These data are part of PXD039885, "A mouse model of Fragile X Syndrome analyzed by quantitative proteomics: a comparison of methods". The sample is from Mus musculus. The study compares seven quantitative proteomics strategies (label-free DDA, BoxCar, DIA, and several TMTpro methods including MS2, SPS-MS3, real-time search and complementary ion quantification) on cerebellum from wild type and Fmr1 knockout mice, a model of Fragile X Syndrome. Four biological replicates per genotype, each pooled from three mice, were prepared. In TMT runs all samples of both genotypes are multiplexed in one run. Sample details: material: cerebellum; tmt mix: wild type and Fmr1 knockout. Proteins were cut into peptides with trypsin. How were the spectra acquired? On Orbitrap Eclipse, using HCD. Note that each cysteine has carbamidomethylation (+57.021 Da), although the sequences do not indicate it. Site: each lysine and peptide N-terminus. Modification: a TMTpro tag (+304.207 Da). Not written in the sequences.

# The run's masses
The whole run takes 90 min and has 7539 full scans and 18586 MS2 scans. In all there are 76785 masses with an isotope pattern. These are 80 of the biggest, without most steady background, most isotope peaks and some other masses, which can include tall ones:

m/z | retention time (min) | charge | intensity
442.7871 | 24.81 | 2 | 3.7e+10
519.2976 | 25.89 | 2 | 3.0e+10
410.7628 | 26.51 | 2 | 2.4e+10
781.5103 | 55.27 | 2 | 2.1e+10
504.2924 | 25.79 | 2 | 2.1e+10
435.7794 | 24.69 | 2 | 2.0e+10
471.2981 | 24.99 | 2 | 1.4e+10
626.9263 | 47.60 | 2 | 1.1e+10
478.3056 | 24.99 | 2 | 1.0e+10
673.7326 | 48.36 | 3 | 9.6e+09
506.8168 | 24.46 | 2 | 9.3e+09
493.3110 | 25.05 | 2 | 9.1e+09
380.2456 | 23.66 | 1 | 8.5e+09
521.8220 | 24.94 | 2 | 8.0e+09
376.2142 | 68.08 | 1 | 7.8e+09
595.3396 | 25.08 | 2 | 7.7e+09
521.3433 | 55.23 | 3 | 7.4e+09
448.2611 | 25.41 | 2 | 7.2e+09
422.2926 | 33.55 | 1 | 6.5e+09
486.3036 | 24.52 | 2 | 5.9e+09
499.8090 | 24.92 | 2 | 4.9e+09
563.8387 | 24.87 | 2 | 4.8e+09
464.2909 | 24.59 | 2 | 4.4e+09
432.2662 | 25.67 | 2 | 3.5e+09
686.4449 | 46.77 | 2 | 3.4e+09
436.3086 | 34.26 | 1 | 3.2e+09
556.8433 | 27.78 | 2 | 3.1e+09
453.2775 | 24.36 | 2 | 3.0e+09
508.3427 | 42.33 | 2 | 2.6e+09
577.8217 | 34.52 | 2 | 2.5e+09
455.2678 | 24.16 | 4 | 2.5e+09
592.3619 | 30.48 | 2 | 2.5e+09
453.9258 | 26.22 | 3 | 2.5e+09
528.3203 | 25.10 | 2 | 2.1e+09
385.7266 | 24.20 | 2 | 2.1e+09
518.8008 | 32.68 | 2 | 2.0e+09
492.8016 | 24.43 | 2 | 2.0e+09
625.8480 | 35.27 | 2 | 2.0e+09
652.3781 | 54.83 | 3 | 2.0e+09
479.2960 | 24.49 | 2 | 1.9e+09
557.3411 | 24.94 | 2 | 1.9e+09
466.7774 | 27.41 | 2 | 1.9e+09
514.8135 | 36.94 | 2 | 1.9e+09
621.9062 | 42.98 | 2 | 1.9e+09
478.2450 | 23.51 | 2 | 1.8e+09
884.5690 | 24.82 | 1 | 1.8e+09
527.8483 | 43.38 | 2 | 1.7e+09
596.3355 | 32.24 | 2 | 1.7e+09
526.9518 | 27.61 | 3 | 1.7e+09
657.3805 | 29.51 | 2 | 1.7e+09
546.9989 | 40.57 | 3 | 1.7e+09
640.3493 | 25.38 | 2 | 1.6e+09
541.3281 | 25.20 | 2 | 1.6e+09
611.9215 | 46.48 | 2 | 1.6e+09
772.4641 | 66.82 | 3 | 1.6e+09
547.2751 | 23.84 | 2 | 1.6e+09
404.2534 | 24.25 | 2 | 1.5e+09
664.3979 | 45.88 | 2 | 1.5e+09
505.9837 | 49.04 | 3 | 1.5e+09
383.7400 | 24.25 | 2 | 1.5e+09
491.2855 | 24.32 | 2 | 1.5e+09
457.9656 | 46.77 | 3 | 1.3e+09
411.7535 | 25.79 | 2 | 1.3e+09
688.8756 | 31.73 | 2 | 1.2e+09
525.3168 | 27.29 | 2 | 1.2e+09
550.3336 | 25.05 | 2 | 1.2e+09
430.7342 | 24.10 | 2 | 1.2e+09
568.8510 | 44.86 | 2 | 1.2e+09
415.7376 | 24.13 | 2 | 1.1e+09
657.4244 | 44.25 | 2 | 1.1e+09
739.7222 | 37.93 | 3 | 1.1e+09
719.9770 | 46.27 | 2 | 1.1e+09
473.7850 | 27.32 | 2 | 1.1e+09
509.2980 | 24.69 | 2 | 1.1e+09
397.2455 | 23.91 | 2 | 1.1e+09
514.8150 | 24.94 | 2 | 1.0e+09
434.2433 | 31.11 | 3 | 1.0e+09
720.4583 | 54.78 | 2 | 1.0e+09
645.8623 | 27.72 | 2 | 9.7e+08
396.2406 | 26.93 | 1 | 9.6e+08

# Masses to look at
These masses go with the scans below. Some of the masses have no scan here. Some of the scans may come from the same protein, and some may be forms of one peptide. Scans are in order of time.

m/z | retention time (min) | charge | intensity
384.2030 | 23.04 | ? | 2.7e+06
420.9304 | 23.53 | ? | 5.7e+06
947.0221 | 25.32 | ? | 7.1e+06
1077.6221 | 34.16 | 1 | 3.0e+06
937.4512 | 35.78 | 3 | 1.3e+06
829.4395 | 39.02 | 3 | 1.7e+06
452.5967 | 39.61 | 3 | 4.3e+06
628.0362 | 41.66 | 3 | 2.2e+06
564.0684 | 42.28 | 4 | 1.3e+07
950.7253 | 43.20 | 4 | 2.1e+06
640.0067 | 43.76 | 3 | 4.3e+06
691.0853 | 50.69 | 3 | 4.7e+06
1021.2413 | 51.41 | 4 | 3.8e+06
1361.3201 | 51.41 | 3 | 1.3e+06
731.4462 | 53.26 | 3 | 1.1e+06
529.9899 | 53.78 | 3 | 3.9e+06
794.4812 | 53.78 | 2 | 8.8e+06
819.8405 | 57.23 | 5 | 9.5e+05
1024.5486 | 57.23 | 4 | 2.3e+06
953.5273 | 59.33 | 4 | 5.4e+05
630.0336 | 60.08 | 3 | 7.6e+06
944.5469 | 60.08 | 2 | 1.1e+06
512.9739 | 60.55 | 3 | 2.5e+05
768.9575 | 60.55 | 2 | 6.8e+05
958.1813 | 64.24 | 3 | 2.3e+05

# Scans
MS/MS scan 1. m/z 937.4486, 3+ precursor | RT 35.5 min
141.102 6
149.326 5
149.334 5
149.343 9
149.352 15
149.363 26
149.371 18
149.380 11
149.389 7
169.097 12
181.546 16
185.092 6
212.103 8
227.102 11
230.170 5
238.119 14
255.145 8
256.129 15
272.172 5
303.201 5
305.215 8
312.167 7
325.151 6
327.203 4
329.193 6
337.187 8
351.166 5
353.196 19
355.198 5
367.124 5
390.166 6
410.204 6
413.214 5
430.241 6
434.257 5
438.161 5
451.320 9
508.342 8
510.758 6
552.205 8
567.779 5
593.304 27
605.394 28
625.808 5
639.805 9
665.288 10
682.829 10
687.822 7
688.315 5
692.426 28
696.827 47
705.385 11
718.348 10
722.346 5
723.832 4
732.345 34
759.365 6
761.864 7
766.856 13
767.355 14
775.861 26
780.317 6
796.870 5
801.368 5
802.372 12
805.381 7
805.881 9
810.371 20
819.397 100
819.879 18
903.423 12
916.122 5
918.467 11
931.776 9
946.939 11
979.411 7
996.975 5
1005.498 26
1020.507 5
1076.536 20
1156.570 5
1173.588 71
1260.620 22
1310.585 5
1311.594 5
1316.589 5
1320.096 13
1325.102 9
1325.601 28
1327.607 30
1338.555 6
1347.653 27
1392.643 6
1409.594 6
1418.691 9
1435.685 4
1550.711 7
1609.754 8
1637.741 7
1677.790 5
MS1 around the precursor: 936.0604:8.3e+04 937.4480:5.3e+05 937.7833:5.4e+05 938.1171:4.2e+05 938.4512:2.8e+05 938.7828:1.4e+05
First choice: ERDWENGSNASSPASVPEYTGPR (99%)
Protein: Calmodulin-regulated spectrin-associated protein 3 (Camsap3, Q80VC9)
Annotation: 819.397 (y7), 1173.588 (y11), 696.827 (b9^2), 732.345 (b10^2), 593.304 (y5), 1347.653 (y13), 1005.498 (y9), 775.861 (b11^2), 1260.620 (y12), 1076.536 (y10), 353.196 (b3^2), 256.129 (int(SPA)), 238.119 (int(SPA-H2O)), 767.355 (b11-NH3^2), 169.097 (int(PA)), 903.423 (b14^2), 802.372 (y7-NH3), 946.939 (b15^2), 918.467 (y8), 705.385 (b3), 227.102 (int(PE)), 639.805 (b8^2), 931.776 (parent-NH3^3), 1418.691 (y14), 255.145 (y2-NH3), 1609.754 (a12), 305.215 (cleaved tag), 687.822 (b9-H2O^2), 312.167 (y3-NH3), 1637.741 (b12), 1550.711 (b11), 410.204 (y7^2), 430.241 (y4), 185.092 (int(SP)), 141.102 (int(PA-CO)), 390.166 (int(PEY)), 1392.643 (b9), 510.758 (b5^2), 329.193 (y3), 355.198 (int(PASV)), 272.172 (y2), 688.315 (b9-NH3^2), 567.779 (b6^2), 722.346 (y6), 1020.507 (b5), 434.257 (b1), 1156.570 (y11-NH3), 413.214 (y4-NH3), 723.832 (b10-NH3^2)

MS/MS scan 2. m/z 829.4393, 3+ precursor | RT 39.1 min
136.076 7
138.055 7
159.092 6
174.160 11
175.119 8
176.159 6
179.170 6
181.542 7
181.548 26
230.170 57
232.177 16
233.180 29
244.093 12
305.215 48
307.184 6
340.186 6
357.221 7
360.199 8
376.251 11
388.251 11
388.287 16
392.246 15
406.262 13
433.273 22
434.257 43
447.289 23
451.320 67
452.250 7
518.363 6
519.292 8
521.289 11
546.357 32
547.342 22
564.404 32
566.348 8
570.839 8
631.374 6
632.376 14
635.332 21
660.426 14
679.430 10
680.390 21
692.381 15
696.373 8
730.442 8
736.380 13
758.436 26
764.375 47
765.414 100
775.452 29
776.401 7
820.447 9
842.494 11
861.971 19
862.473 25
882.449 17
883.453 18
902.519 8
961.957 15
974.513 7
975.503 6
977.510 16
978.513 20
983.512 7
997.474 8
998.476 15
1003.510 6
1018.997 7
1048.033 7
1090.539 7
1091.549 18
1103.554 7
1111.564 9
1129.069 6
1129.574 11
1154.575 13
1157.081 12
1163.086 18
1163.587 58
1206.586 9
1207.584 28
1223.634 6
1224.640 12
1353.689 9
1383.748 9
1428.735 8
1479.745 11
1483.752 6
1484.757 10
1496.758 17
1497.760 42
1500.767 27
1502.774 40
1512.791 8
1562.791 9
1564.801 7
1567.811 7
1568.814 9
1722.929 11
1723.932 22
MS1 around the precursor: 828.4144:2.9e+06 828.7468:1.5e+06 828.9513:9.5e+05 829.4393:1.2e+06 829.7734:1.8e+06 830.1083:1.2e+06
First choice: SENEPIENEAARYDLK (99%)
Protein: Succinate--CoA ligase [GDP-forming] subunit beta, mitochondrial (Suclg2, Q9Z2I8)
Annotation: 451.320 (y1), 305.215 (cleaved tag), 764.375 (b4), 564.404 (y2), 862.473 (y12^2 M+1), 1723.932 (y12 M+1), 635.332 (b3), 861.971 (y12^2), 961.957 (b14^2), 692.381 (y9^2), 392.246 (b1), 736.380 (a4), 1722.929 (y12), 521.289 (b2), 842.494 (y4), 679.430 (y3), 1383.748 (y9), 570.839 (y7^2), 1512.791 (y10), 983.512 (y14^2), 136.076 (imm Y), 974.513 (b6), 1048.033 (y15^2), 1103.554 (b7), 340.186 (int(EPI))

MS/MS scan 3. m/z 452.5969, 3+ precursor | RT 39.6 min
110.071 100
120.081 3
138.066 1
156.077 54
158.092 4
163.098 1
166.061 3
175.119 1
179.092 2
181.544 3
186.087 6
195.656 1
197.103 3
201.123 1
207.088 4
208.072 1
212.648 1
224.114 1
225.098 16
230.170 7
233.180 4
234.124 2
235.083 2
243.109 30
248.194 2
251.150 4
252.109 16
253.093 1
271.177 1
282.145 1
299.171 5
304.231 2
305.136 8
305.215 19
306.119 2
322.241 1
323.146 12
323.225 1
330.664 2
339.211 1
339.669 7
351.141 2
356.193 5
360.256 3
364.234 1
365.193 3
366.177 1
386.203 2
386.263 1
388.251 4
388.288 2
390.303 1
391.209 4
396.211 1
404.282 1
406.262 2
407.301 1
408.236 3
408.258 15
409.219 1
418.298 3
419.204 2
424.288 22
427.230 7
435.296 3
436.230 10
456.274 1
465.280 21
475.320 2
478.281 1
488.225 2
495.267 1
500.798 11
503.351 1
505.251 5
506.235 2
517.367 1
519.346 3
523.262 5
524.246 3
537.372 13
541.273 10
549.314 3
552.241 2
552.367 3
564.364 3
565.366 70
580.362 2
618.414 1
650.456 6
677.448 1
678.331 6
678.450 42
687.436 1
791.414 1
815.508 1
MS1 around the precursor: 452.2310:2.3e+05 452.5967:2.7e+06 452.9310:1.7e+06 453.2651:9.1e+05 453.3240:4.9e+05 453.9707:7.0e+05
First choice: FIIHNALSH (99%)
Protein: Calmodulin-regulated spectrin-associated protein 3 (Camsap3, Q80VC9)
Annotation: 110.071 (imm H), 565.366 (b2), 156.077 (y1), 678.450 (b3), 243.109 (y2), 424.288 (a1), 465.280 (b5^2), 305.215 (cleaved tag), 225.098 (y2-H2O), 252.109 (int(HN)), 408.258 (b4^2), 537.372 (a2), 323.146 (int(HNA)), 500.798 (b6^2), 436.230 (int(IHNA)), 541.273 (y5), 339.669 (y6^2), 427.230 (y4), 678.331 (y6), 186.087 (int(NA)), 650.456 (a3), 523.262 (y5-H2O), 356.193 (y3), 299.171 (int(NAL)), 158.092 (int(NA-CO)), 251.150 (int(IH)), 120.081 (imm F), 524.246 (y5-NH3), 365.193 (int(IHN)), 386.203 (int(NALS)), 330.664 (y6-H2O^2), 201.123 (int(LS)), 364.234 (int(IIH)), 791.414 (y7), 138.066 (y1-H2O), 409.219 (y4-H2O), 815.508 (b4), 396.211 (y7^2), 224.114 (int(HN-CO)), 456.274 (b5-H2O^2)

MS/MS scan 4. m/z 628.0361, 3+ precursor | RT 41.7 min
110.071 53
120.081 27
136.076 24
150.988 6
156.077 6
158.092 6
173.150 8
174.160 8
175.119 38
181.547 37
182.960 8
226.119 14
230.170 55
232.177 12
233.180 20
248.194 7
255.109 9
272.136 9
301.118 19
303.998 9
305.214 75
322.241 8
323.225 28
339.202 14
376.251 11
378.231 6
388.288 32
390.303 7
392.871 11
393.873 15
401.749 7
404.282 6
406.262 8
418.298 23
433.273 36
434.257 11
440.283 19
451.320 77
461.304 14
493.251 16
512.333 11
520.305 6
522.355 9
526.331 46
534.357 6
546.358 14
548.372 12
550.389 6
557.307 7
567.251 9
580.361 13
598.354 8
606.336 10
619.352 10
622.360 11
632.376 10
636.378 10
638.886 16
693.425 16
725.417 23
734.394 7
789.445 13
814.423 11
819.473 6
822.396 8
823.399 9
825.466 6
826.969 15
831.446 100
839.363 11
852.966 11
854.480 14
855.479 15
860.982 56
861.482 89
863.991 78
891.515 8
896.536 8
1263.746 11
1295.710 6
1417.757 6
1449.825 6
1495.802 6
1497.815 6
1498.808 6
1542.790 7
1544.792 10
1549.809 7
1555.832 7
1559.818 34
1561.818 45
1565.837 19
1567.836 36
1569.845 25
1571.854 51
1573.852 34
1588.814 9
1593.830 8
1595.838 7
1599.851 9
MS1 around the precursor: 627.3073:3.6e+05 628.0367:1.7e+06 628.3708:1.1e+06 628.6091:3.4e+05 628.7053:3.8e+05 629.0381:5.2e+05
First choice: QWKPQLGFNR (99%)
Protein: 5'-3' exoribonuclease 2 (Xrn2, Q9DBR1)
Annotation: 831.446 (y7), 305.214 (cleaved tag), 526.331 (b3^2), 175.119 (y1), 433.273 (b1), 120.081 (imm F), 725.417 (y9^2), 493.251 (y4), 638.886 (b5^2), 339.202 (int(PQL)), 1263.746 (y8), 622.360 (parent-NH3^3), 814.423 (y7-NH3), 632.376 (y8^2), 619.352 (b2), 606.336 (y5), 272.136 (y2-NH3), 734.394 (y6), 1449.825 (y9), 158.092 (y1-NH3)

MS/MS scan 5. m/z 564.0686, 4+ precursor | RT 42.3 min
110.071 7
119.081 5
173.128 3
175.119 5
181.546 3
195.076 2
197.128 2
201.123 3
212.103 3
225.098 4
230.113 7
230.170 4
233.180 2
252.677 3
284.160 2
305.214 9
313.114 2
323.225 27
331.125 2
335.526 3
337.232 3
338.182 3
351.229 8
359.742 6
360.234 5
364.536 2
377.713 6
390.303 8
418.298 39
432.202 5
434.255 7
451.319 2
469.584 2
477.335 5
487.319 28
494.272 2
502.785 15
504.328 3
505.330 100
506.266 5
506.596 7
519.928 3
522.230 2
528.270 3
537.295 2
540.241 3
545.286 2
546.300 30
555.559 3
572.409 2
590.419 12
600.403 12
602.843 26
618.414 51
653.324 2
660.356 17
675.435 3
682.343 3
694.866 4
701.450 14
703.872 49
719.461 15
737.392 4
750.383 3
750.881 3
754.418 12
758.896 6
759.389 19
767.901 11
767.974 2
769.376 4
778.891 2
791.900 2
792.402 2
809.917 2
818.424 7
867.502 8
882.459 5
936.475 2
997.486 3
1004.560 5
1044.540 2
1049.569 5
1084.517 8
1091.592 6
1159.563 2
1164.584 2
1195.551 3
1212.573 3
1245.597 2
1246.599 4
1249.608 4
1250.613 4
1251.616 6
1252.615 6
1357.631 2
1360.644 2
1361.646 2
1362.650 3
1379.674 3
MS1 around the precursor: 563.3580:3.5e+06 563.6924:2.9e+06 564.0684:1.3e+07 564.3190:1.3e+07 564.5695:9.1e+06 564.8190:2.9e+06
First choice: unidentified

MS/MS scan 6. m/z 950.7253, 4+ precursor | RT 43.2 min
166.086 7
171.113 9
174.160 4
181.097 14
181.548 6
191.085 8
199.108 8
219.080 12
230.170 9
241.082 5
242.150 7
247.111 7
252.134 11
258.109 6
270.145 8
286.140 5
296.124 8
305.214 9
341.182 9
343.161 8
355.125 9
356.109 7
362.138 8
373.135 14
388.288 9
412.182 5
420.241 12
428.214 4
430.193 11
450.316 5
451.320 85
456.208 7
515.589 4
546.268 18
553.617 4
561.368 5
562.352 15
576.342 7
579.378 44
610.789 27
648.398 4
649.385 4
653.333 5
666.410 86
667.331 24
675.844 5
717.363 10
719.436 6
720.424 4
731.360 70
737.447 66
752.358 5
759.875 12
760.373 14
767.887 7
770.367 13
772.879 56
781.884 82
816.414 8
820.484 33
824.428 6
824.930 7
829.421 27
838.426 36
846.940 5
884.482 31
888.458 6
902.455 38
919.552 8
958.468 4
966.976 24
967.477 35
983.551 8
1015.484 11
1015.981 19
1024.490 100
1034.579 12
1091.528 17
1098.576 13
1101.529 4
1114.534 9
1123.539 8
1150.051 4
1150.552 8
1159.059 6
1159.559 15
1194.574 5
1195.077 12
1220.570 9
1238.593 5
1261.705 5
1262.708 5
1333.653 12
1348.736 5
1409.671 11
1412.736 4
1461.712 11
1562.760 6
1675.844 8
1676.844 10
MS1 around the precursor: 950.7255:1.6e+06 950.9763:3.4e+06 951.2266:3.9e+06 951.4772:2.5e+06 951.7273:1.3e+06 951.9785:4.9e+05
First choice: DRPSESDELQTIQEDPTAASGGLDVM(+15.99)ASQK (99%)
Protein: Myelin basic protein (Mbp, P04370)
Annotation: 1024.490 (b15^2), 666.410 (y3), 451.320 (y1), 781.884 (b11^2), 731.360 (b10^2), 737.447 (y4), 772.879 (b11-H2O^2), 579.378 (y2), 902.455 (b13^2), 838.426 (b12^2), 967.477 (b14^2 M+1), 820.484 (y5-CH4SO), 884.482 (y5), 610.789 (b8^2), 829.421 (b12-H2O^2), 667.331 (b9^2), 966.976 (b14^2), 1015.981 (b15-NH3^2), 546.268 (b7^2), 1091.528 (b7), 1159.559 (b18^2 M+1), 562.352 (y2-NH3), 373.135 (int(QED)), 181.097 (int(PT-H2O)), 1098.576 (y7), 1333.653 (b9), 1034.579 (y7-CH4SO), 420.241 (b1), 1195.077 (b19^2 M+1), 219.080 (int(M(+15.99)A)), 252.134 (int(PTA-H2O)), 1015.484 (b15-H2O^2), 1461.712 (b10), 1676.844 (b12 M+1), 341.182 (int(PTAA)), 1220.570 (b8), 355.125 (int(QED-H2O)), 1114.534 (b17-H2O^2), 305.214 (cleaved tag), 171.113 (int(GL)), 199.108 (int(PT)), 362.138 (int(DVM(+15.99))), 983.551 (y6), 919.552 (y6-CH4SO), 1123.539 (b17^2), 1150.552 (b18-NH3^2), 1675.844 (b12), 270.145 (int(PTA)), 343.161 (int(GGLD)), 191.085 (int(M(+15.99)A-CO)), 242.150 (int(LQ)), 576.342 (b2), 247.111 (int(VM(+15.99))), 1562.760 (b11), 258.109 (int(QE)), 1159.059 (b18^2), 719.436 (y4-H2O), 286.140 (int(GLD)), 1348.736 (y11-CH4SO), 1194.574 (b19^2), 1261.705 (y10-CH4SO), 1262.708 (y10-CH4SO M+1), 561.368 (y2-H2O), 649.385 (y3-NH3), 1412.736 (y11), 720.424 (y4-NH3), 958.468 (b14-NH3^2), 1150.051 (b18-H2O^2), 428.214 (int(PTAAS)), 648.398 (y3-H2O)

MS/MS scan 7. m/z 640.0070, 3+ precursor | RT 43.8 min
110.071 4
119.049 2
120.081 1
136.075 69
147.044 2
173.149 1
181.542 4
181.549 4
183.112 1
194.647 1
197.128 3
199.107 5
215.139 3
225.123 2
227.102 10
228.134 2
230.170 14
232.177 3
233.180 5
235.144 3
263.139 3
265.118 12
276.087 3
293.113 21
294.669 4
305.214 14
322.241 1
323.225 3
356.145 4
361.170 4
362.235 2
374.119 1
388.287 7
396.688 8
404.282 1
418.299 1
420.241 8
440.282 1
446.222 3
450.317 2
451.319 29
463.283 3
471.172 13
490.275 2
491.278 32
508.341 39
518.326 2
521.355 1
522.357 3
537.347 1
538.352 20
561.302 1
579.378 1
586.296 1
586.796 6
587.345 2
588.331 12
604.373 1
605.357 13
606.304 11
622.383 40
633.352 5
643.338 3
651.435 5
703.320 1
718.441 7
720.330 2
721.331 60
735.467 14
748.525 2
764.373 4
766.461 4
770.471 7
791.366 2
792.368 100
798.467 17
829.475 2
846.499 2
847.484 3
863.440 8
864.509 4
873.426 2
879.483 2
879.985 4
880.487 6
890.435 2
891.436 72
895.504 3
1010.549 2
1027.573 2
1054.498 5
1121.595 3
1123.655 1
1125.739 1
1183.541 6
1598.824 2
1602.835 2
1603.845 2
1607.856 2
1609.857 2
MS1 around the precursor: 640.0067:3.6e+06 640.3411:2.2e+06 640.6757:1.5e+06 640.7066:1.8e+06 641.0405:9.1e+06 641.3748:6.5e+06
First choice: DADDAVYELNGK (99%)
Protein: Serine/arginine-rich splicing factor 4 (Srsf4, Q8VE97)
Annotation: 792.368 (b5), 891.436 (b6), 136.075 (imm Y), 721.331 (b4), 622.383 (y3), 508.341 (y2), 491.278 (b2), 451.319 (y1), 293.113 (int(YE)), 305.214 (cleaved tag), 735.467 (y4), 605.357 (y3-NH3), 265.118 (int(YE-CO)), 606.304 (b3), 863.440 (a6), 420.241 (b1), 718.441 (y4-NH3), 1183.541 (b8), 1054.498 (b7), 764.373 (a5), 864.509 (y5), 847.484 (y5-NH3), 235.144 (int(VY-CO)), 263.139 (int(VY)), 463.283 (a2), 1027.573 (y6), 873.426 (b6-H2O), 1010.549 (y6-NH3), 228.134 (int(LN)), 846.499 (y5-H2O), 703.320 (b4-H2O), 604.373 (y3-H2O)
Likely co-fragmented peptide: GEPPLPEEDLSK/3 at m/z 640.36, with 538.352 (y2), 588.331 (b3), 651.435 (y3), 766.461 (y4), 798.467 (b5), 895.504 (y5), 1121.595 (y7)

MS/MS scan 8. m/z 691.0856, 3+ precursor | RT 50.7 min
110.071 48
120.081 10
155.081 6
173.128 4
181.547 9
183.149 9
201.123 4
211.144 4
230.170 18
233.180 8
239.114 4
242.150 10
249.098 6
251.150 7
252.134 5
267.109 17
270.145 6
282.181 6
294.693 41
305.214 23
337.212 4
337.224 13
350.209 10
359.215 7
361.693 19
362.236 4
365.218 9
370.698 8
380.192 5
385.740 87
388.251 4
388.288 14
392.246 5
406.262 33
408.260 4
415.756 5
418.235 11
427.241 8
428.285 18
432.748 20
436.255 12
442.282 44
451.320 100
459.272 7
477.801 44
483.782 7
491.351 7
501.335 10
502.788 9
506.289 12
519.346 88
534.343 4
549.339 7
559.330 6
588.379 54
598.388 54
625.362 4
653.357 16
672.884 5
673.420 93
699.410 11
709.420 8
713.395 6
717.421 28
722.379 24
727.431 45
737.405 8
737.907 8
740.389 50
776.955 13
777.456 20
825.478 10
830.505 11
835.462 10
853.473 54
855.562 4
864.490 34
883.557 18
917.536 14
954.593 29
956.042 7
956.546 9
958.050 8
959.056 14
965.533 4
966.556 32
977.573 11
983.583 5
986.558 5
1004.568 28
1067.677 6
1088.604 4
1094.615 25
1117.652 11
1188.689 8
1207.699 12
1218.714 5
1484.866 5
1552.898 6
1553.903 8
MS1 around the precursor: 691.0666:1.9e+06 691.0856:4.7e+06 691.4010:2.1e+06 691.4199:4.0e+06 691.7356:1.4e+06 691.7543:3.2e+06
First choice: TLPGPLALSSLEHK (99%)
Protein: Calmodulin-regulated spectrin-associated protein 3 (Camsap3, Q80VC9)
Annotation: 451.320 (y1), 673.420 (b4), 519.346 (b2), 588.379 (y2), 598.388 (b3-H2O), 110.071 (imm H), 294.693 (y2^2), 406.262 (b1), 954.593 (b7), 1004.568 (y6), 717.421 (y3), 305.214 (cleaved tag), 777.456 (y12^2 M+1), 883.557 (b6), 267.109 (int(EH)), 917.536 (y5), 776.955 (y12^2), 436.255 (int(PGPLA)), 699.410 (y3-H2O), 830.505 (y4), 1117.652 (y7), 350.209 (y3-H2O^2), 501.335 (b2-H2O), 365.218 (int(LPGP)), 502.788 (y6^2), 183.149 (int(LP-CO)), 1188.689 (y8), 1553.903 (y12 M+1), 491.351 (a2), 549.339 (int(PGPLAL)), 359.215 (y3^2), 459.272 (y5^2), 249.098 (int(EH-H2O)), 282.181 (int(PLA)), 155.081 (int(PG)), 559.330 (y7^2), 1067.677 (b8), 1552.898 (y12), 252.134 (int(PGP)), 415.756 (y4^2), 380.192 (int(LEH)), 986.558 (y6-H2O), 201.123 (int(LS)), 239.114 (int(EH-CO)), 855.562 (a6), 173.128 (int(LS-CO)), 211.144 (int(LP))
Likely co-fragmented peptide: SNFSILQLHEFK/3 at m/z 691.07, with 506.289 (b2), 653.357 (b3), 727.431 (y3), 740.389 (b4), 853.473 (b5), 864.490 (y4), 966.556 (b6), 977.573 (y5), 1094.615 (b7), 1207.699 (b8), 1218.714 (y7)

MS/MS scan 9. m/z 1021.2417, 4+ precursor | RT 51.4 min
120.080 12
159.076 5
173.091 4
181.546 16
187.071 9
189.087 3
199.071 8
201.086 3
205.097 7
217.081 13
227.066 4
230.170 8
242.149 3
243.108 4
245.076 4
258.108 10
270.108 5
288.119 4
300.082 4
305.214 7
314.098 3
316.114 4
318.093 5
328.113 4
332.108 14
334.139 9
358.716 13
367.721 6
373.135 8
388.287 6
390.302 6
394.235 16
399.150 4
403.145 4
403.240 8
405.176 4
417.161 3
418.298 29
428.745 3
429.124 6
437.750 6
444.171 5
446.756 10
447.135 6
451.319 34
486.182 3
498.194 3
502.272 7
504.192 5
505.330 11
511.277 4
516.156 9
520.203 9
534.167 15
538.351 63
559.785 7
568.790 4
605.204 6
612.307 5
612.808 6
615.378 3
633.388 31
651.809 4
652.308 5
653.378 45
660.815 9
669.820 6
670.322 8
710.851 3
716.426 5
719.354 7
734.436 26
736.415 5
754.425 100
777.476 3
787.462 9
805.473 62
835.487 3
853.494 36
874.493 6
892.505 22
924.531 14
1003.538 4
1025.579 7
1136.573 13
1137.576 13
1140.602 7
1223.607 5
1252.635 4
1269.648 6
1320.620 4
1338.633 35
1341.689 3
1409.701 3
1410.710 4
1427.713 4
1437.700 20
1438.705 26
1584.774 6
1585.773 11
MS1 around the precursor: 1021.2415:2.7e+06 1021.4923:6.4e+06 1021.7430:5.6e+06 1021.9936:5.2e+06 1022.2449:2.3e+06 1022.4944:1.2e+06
First choice: LSQTASEDSDVFGEADAIQNNGTSAEDTAVTDSK (99%)
Protein: Myelin basic protein (Mbp, P04370)
Annotation: 754.425 (y4), 538.351 (y2), 805.473 (b5), 653.378 (y3), 853.494 (y5), 1338.633 (b10), 451.319 (y1), 633.388 (b3), 418.298 (b1), 1438.705 (b11 M+1), 734.436 (b4), 892.505 (b6), 1437.700 (b11), 332.108 (int(SED)), 924.531 (y6), 1137.576 (b8 M+1), 1136.573 (b8), 217.081 (int(SE)), 120.080 (imm F), 1585.773 (y13), 505.330 (b2), 258.108 (int(GEA)), 334.139 (int(FGE)), 187.071 (int(GE)), 787.462 (b5-H2O), 373.135 (int(GEAD)), 199.071 (int(SE-H2O)), 305.214 (cleaved tag), 1140.602 (y8), 1025.579 (y7), 205.097 (int(FG)), 447.135 (int(EDSD)), 1269.648 (y9), 1584.774 (b12), 874.493 (b6-H2O), 390.302 (a1), 736.415 (y4-H2O), 1223.607 (b9), 318.093 (int(DSD)), 716.426 (b4-H2O), 159.076 (int(AS)), 270.108 (int(ASE-H2O)), 288.119 (int(ASE)), 1427.713 (y11), 173.091 (int(TA)), 1320.620 (b10-H2O), 405.176 (int(FGEA)), 227.066 (int(ED-H2O)), 403.145 (int(ASED)), 300.082 (int(DSD-H2O)), 1003.538 (b7-H2O), 245.076 (int(ED)), 1410.710 (y11-H2O M+1), 243.108 (int(QN)), 316.114 (int(EAD)), 189.087 (int(TS)), 201.086 (int(EA)), 1409.701 (y11-H2O), 615.378 (b3-H2O), 242.149 (int(IQ)), 417.161 (int(DSDV)), 777.476 (a5), 835.487 (y5-H2O), 314.098 (int(SED-H2O))

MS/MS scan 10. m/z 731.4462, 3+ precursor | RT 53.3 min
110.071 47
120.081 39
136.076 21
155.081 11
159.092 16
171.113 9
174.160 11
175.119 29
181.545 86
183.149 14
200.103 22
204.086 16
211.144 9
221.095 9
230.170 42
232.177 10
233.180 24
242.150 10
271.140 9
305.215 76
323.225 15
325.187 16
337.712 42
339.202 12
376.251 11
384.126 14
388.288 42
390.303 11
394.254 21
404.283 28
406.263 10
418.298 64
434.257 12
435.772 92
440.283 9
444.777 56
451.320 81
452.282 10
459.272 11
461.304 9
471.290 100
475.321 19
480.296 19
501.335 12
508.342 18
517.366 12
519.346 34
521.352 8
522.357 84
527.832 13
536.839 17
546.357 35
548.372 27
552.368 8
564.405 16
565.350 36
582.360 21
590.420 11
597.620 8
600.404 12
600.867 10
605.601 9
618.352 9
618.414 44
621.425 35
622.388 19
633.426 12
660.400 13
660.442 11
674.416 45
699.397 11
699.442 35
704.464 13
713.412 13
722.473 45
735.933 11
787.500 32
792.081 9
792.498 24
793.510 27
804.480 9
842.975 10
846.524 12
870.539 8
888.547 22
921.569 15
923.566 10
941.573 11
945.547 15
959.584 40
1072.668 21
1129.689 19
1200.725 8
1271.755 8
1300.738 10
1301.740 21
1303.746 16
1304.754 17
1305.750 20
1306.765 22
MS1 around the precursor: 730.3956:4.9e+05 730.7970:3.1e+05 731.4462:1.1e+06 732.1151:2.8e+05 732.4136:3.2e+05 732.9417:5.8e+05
First choice: IQQLTALGAAQATVKA (99%)
Protein: Prefoldin subunit 5 (Pfdn5, Q9WU28)
Annotation: 522.357 (y2), 305.215 (cleaved tag), 418.298 (b1), 722.473 (y4), 674.416 (b3), 959.584 (b6), 546.357 (b2), 621.425 (y3), 787.500 (b4), 793.510 (y5), 888.547 (b5), 200.103 (int(GAA)), 1072.668 (b7), 1129.689 (b8), 921.569 (y6), 704.464 (y4-H2O), 633.426 (int(TVK)), 941.573 (b6-H2O), 390.303 (a1), 452.282 (y6-H2O^2), 242.150 (int(ALG)), 271.140 (int(AAQ)), 1271.755 (b10), 1200.725 (b9), 870.539 (b5-H2O)

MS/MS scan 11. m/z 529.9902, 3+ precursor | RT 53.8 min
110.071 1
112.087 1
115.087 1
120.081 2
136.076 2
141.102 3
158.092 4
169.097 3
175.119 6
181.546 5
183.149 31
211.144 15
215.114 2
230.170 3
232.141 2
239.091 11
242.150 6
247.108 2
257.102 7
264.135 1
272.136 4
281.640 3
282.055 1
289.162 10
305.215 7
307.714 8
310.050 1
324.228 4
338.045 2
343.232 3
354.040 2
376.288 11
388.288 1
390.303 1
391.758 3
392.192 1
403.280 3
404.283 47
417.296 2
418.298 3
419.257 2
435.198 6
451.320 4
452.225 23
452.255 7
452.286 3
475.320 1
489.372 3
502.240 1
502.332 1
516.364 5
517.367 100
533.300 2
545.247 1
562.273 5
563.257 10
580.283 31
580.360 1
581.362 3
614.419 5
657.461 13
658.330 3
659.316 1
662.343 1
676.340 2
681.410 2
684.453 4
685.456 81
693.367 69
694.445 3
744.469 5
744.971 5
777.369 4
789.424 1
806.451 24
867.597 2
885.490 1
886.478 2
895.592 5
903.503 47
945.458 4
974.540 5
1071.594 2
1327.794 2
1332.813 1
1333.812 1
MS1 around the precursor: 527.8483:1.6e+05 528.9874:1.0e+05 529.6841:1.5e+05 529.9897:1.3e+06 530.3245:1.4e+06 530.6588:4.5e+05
First choice: VLPAPILQYGGR (99%)
Protein: Protein argonaute-1 (Ago1, Q8CJG1)
Annotation: 517.367 (b2), 685.456 (b4), 693.367 (y6), 404.283 (b1), 903.503 (y8), 580.283 (y5), 183.149 (int(LP-CO)), 806.451 (y7), 452.225 (y4), 211.144 (int(LP)), 657.461 (a4), 376.288 (a1), 563.257 (y5-NH3), 289.162 (y3), 452.255 (y8^2), 305.215 (cleaved tag), 435.198 (y4-NH3), 242.150 (int(LQ)), 175.119 (y1), 614.419 (b3), 974.540 (y9), 895.592 (b6), 324.228 (int(PIL)), 272.136 (y3-NH3), 158.092 (y1-NH3), 489.372 (a2), 452.286 (int(PILQ)), 169.097 (int(PA)), 141.102 (int(PA-CO)), 1071.594 (y10), 886.478 (y8-NH3), 136.076 (imm Y), 676.340 (y6-NH3), 215.114 (y2-NH3), 867.597 (a6), 232.141 (y2), 112.087 (imm R-NH3), 789.424 (y7-NH3)

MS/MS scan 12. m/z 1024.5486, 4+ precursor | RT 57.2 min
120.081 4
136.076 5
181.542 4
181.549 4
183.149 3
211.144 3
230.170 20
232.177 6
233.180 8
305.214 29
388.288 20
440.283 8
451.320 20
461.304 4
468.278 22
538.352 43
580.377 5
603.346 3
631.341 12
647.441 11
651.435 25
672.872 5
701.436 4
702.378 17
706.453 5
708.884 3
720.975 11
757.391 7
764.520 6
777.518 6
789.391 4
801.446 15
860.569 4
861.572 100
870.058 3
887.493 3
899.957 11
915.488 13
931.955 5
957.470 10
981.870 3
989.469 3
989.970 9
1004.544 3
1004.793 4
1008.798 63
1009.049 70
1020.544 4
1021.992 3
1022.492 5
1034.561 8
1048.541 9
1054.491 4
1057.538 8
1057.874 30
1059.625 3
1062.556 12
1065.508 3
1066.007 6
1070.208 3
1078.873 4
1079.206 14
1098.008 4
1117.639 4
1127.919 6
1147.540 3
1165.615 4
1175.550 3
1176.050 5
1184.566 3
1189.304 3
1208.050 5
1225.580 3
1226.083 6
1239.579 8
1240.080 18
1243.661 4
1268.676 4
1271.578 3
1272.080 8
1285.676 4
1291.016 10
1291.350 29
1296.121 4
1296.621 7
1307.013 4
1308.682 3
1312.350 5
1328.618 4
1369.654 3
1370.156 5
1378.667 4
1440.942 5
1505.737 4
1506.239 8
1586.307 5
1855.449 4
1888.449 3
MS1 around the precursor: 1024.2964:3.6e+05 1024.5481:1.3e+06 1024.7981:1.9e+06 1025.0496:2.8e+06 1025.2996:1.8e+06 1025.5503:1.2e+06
First choice: YYAVNFPM(+15.99)RDGIDDESYGQIFKPIISK (99%)
Protein: Histone deacetylase 2 (Hdac2, P70288)
Annotation: 861.572 (y5), 538.352 (y2), 305.214 (cleaved tag), 651.435 (y3), 468.278 (b1), 451.320 (y1), 702.378 (b3), 801.446 (b4), 1079.206 (b22^3 M+1), 915.488 (b5), 1062.556 (b6), 631.341 (b2), 647.441 (y6^2), 720.975 (y7^2), 1034.561 (a6), 1272.080 (b19^2 M+1), 440.283 (a1), 777.518 (y8^2), 764.520 (y4), 580.377 (y10^3), 931.955 (b13^2), 1440.942 (y7), 136.076 (imm Y), 1078.873 (b22^3), 789.391 (b10^2), 120.081 (imm F), 1059.625 (y13^2), 989.469 (b14^2), 1271.578 (b19^2), 870.058 (y10^2), 603.346 (a2), 887.493 (a5)

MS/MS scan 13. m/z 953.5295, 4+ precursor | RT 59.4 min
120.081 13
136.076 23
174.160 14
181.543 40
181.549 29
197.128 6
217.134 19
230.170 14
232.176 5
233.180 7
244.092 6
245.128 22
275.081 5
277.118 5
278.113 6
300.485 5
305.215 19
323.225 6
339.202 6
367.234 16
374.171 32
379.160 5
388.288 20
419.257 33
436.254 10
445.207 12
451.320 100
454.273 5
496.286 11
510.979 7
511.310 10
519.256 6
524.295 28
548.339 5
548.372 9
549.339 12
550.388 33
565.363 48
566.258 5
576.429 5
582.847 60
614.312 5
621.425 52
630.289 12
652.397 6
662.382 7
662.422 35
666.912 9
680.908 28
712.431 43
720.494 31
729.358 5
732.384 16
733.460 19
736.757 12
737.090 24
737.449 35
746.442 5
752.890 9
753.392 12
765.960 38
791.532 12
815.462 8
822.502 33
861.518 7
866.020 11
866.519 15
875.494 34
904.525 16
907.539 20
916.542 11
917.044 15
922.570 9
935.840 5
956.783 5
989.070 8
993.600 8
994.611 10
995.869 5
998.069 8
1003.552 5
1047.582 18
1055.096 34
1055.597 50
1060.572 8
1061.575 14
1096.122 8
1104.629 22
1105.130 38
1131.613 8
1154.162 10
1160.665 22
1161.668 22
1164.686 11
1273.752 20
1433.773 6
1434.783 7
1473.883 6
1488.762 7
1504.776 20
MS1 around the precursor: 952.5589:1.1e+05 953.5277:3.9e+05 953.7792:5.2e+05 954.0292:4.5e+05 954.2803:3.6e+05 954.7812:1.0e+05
First choice: NPTDKPVIGISTYNVVPFEAGQYFNK (99%)
Protein: Cytochrome c oxidase assembly protein COX11, mitochondrial (Cox11, Q6P8I6)
Annotation: 451.320 (y1), 582.847 (b5^2), 1055.597 (b14^2 M+1), 565.363 (y2), 712.431 (y3), 765.960 (b9^2), 1105.130 (b15^2 M+1), 737.449 (b8^2), 1055.096 (b14^2), 875.494 (y4), 822.502 (b10^2), 419.257 (b1), 374.171 (int(PFE)), 680.908 (b7^2), 136.076 (imm Y), 1104.629 (b15^2), 245.128 (int(PF)), 907.539 (b12-H2O^2), 1504.776 (y10), 305.215 (cleaved tag), 217.134 (int(PF-CO)), 732.384 (b4), 367.234 (int(PVIG)), 917.044 (b12^2 M+1), 866.519 (b11^2 M+1), 120.081 (imm F), 753.392 (y10^2 M+1), 445.207 (int(PFEA)), 630.289 (int(PFEAGQ)), 916.542 (b12^2), 866.020 (b11^2), 1164.686 (b5), 1154.162 (b16^2), 752.890 (y10^2), 989.070 (b13-H2O^2), 1060.572 (y6), 1096.122 (b15-NH3^2), 1131.613 (y7), 998.069 (b13^2), 197.128 (int(PV)), 278.113 (int(YN)), 1473.883 (b8), 548.339 (y2-NH3), 1003.552 (y5), 746.442 (int(PTDK)), 379.160 (int(TYN)), 277.118 (int(FE))

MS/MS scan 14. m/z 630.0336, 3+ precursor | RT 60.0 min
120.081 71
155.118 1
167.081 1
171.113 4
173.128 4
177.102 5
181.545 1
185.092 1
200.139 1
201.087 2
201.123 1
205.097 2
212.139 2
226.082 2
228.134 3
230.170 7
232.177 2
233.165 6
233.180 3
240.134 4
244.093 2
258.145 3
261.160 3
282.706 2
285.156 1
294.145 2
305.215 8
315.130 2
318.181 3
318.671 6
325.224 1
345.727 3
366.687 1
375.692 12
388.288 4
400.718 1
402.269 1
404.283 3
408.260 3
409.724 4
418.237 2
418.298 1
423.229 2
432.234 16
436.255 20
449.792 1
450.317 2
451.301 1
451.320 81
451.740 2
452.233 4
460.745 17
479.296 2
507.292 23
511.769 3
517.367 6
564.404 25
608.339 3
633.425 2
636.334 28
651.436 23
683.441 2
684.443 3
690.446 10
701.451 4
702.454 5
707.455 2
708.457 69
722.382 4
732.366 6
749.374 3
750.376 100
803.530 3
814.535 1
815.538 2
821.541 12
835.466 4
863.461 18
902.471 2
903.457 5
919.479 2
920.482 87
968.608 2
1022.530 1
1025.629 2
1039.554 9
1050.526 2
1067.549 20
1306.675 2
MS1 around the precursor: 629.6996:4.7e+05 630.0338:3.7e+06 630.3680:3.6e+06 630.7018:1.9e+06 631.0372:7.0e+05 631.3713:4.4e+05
First choice: MAENLGFLGSLK (99%)
Protein: Succinate--CoA ligase [GDP-forming] subunit beta, mitochondrial (Suclg2, Q9Z2I8)
Annotation: 750.376 (b4), 920.482 (b6), 451.320 (y1), 120.081 (imm F), 708.457 (y4), 636.334 (b3), 564.404 (y2), 651.436 (y3), 507.292 (b2), 436.255 (b1), 1067.549 (b7), 863.461 (b5), 821.541 (y5), 690.446 (y4-H2O), 1039.554 (a7), 305.215 (cleaved tag), 732.366 (b4-H2O), 233.165 (int(FL-CO)), 903.457 (b6-NH3), 177.102 (int(GF-CO)), 835.466 (a5), 240.134 (int(LGS-H2O)), 722.382 (a4), 171.113 (int(LG)), 173.128 (int(SL-CO)), 408.260 (a1), 261.160 (int(FL)), 258.145 (int(LGS)), 318.181 (int(LGF)), 228.134 (int(NL)), 803.530 (y5-H2O), 345.727 (y4-H2O^2), 608.339 (a3), 205.097 (int(GF)), 244.093 (int(EN)), 226.082 (int(EN-H2O)), 479.296 (a2), 1050.526 (b7-NH3), 1025.629 (y7), 902.471 (b6-H2O), 1306.675 (b10-H2O), 315.130 (int(AEN)), 633.425 (y3-H2O), 968.608 (y6), 201.087 (int(AE)), 282.706 (y2^2), 402.269 (y5-H2O^2), 200.139 (int(NL-CO)), 285.156 (int(NLG)), 201.123 (int(SL))

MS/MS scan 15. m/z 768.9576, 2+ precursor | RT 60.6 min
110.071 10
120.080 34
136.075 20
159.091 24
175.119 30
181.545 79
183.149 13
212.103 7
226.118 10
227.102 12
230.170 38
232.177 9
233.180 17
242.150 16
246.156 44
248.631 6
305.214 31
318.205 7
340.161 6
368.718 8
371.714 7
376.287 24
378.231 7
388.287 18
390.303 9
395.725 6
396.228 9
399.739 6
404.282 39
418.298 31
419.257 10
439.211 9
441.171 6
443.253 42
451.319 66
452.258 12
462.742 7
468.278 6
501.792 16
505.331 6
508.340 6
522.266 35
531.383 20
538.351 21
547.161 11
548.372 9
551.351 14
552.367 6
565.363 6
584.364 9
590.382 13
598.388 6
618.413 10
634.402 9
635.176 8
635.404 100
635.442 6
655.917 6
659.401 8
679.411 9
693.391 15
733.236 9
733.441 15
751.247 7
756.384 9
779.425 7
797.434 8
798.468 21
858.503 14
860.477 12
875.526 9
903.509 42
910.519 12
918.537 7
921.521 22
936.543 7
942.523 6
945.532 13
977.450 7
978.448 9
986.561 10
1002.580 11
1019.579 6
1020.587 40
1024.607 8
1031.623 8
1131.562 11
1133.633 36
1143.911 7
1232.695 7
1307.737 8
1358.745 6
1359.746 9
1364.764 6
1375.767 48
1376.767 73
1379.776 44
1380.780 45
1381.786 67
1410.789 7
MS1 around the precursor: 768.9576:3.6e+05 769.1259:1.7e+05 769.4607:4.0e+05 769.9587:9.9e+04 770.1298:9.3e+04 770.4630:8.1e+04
First choice: VFQGLSLLEAR (99%)
Protein: GrpE protein homolog 2, mitochondrial (Grpel2, O88396)
Annotation: 246.156 (y2), 404.282 (b1), 1133.633 (y10), 120.080 (imm F), 305.214 (cleaved tag), 175.119 (y1), 376.287 (a1), 551.351 (b2), 858.503 (y8), 986.561 (y9), 679.411 (b3), 1031.623 (b7-H2O), 936.543 (b6), 918.537 (b6-H2O)

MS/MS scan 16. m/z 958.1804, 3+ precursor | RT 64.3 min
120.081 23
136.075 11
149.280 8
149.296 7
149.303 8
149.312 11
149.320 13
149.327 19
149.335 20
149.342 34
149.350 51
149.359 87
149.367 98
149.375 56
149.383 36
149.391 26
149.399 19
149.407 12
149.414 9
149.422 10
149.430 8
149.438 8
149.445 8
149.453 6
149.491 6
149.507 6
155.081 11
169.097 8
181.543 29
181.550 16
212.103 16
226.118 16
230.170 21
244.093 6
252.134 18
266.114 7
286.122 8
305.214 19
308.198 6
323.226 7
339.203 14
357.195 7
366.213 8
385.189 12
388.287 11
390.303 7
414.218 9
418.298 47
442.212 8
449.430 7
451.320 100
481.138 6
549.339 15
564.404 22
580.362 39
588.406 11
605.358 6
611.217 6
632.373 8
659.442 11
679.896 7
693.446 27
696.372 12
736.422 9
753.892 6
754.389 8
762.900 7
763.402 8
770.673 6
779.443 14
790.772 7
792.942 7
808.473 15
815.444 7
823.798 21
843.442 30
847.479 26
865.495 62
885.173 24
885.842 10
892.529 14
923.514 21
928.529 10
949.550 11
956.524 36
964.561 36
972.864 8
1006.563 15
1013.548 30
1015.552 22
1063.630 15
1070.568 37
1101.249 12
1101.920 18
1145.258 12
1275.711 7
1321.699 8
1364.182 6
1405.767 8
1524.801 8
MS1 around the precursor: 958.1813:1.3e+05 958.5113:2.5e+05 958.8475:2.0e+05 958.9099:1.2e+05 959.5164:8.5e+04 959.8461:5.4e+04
First choice: IMM(+15.99)FIGGPATQGPGMVVGDELK (98%)
Protein: Protein transport protein Sec23A (Sec23a, Q01405)
Annotation: 451.320 (y1), 865.495 (y5), 418.298 (b1), 1070.568 (b7), 956.524 (b5), 964.561 (y6), 1013.548 (b6), 843.442 (b4), 693.446 (y3), 847.479 (y5-H2O), 120.081 (imm F), 564.404 (y2), 1015.552 (y18^2), 305.214 (cleaved tag), 212.103 (int(GGP)), 226.118 (int(GPA)), 549.339 (b2), 808.473 (y4), 1063.630 (y7), 892.529 (b5-CH4SO), 779.443 (b4-CH4SO), 696.372 (b3), 385.189 (int(PGMV)), 949.550 (b6-CH4SO), 928.529 (a5), 1405.767 (y11), 1321.699 (b10-H2O), 632.373 (b3-CH4SO), 286.122 (int(PGM)), 1275.711 (b10-CH4SO), 390.303 (a1), 815.444 (a4)

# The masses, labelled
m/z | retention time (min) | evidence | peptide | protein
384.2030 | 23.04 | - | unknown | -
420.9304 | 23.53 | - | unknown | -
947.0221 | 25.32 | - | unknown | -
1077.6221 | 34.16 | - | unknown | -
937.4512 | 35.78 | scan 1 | ERDWENGSNASSPASVPEYTGPR | Camsap3
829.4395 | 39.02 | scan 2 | SENEPIENEAARYDLK | Suclg2
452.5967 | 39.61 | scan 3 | FIIHNALSH | Camsap3
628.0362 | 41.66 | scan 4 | QWKPQLGFNR | Xrn2
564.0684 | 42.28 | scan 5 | unknown | -
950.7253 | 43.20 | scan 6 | DRPSESDELQTIQEDPTAASGGLDVM(+15.99)ASQK | Mbp
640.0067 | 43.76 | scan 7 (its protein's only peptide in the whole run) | DADDAVYELNGK | Srsf4 (rests on one peptide)
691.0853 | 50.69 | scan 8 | TLPGPLALSSLEHK | Camsap3
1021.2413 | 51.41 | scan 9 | LSQTASEDSDVFGEADAIQNNGTSAEDTAVTDSK | Mbp
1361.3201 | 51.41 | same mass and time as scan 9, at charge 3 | LSQTASEDSDVFGEADAIQNNGTSAEDTAVTDSK | Mbp
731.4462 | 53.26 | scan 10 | IQQLTALGAAQATVKA | Pfdn5
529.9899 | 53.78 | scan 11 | VLPAPILQYGGR | Ago1
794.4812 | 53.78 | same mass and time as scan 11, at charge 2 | VLPAPILQYGGR | Ago1
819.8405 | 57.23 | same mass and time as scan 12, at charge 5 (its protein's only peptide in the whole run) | YYAVNFPM(+15.99)RDGIDDESYGQIFKPIISK | Hdac2 (rests on one peptide)
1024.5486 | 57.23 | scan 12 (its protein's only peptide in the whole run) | YYAVNFPM(+15.99)RDGIDDESYGQIFKPIISK | Hdac2 (rests on one peptide)
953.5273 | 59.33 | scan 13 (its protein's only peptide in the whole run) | NPTDKPVIGISTYNVVPFEAGQYFNK | Cox11 (rests on one peptide)
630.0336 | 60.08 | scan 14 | MAENLGFLGSLK | Suclg2
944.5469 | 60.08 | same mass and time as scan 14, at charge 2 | MAENLGFLGSLK | Suclg2
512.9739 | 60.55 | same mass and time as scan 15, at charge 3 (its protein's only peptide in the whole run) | VFQGLSLLEAR | Grpel2 (rests on one peptide)
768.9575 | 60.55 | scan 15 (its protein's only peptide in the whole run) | VFQGLSLLEAR | Grpel2 (rests on one peptide)
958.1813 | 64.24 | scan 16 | IMM(+15.99)FIGGPATQGPGMVVGDELK | Sec23a

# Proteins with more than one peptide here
- Scans 1, 3 and 8: 3 peptides of Calmodulin-regulated spectrin-associated protein 3 (Camsap3, Q80VC9). These scans cover residues 155-168, 1092-1114 and 1126-1134 of its 1252 residues.
- Scans 2 and 14: 2 peptides of Succinate--CoA ligase [GDP-forming] subunit beta, mitochondrial (Suclg2, Q9Z2I8). These scans cover residues 208-219 and 281-296 of its 433 residues.
- Scans 6 and 9: 2 peptides of Myelin basic protein (Mbp, P04370). These scans cover residues 35-68 and 109-138 of its 250 residues.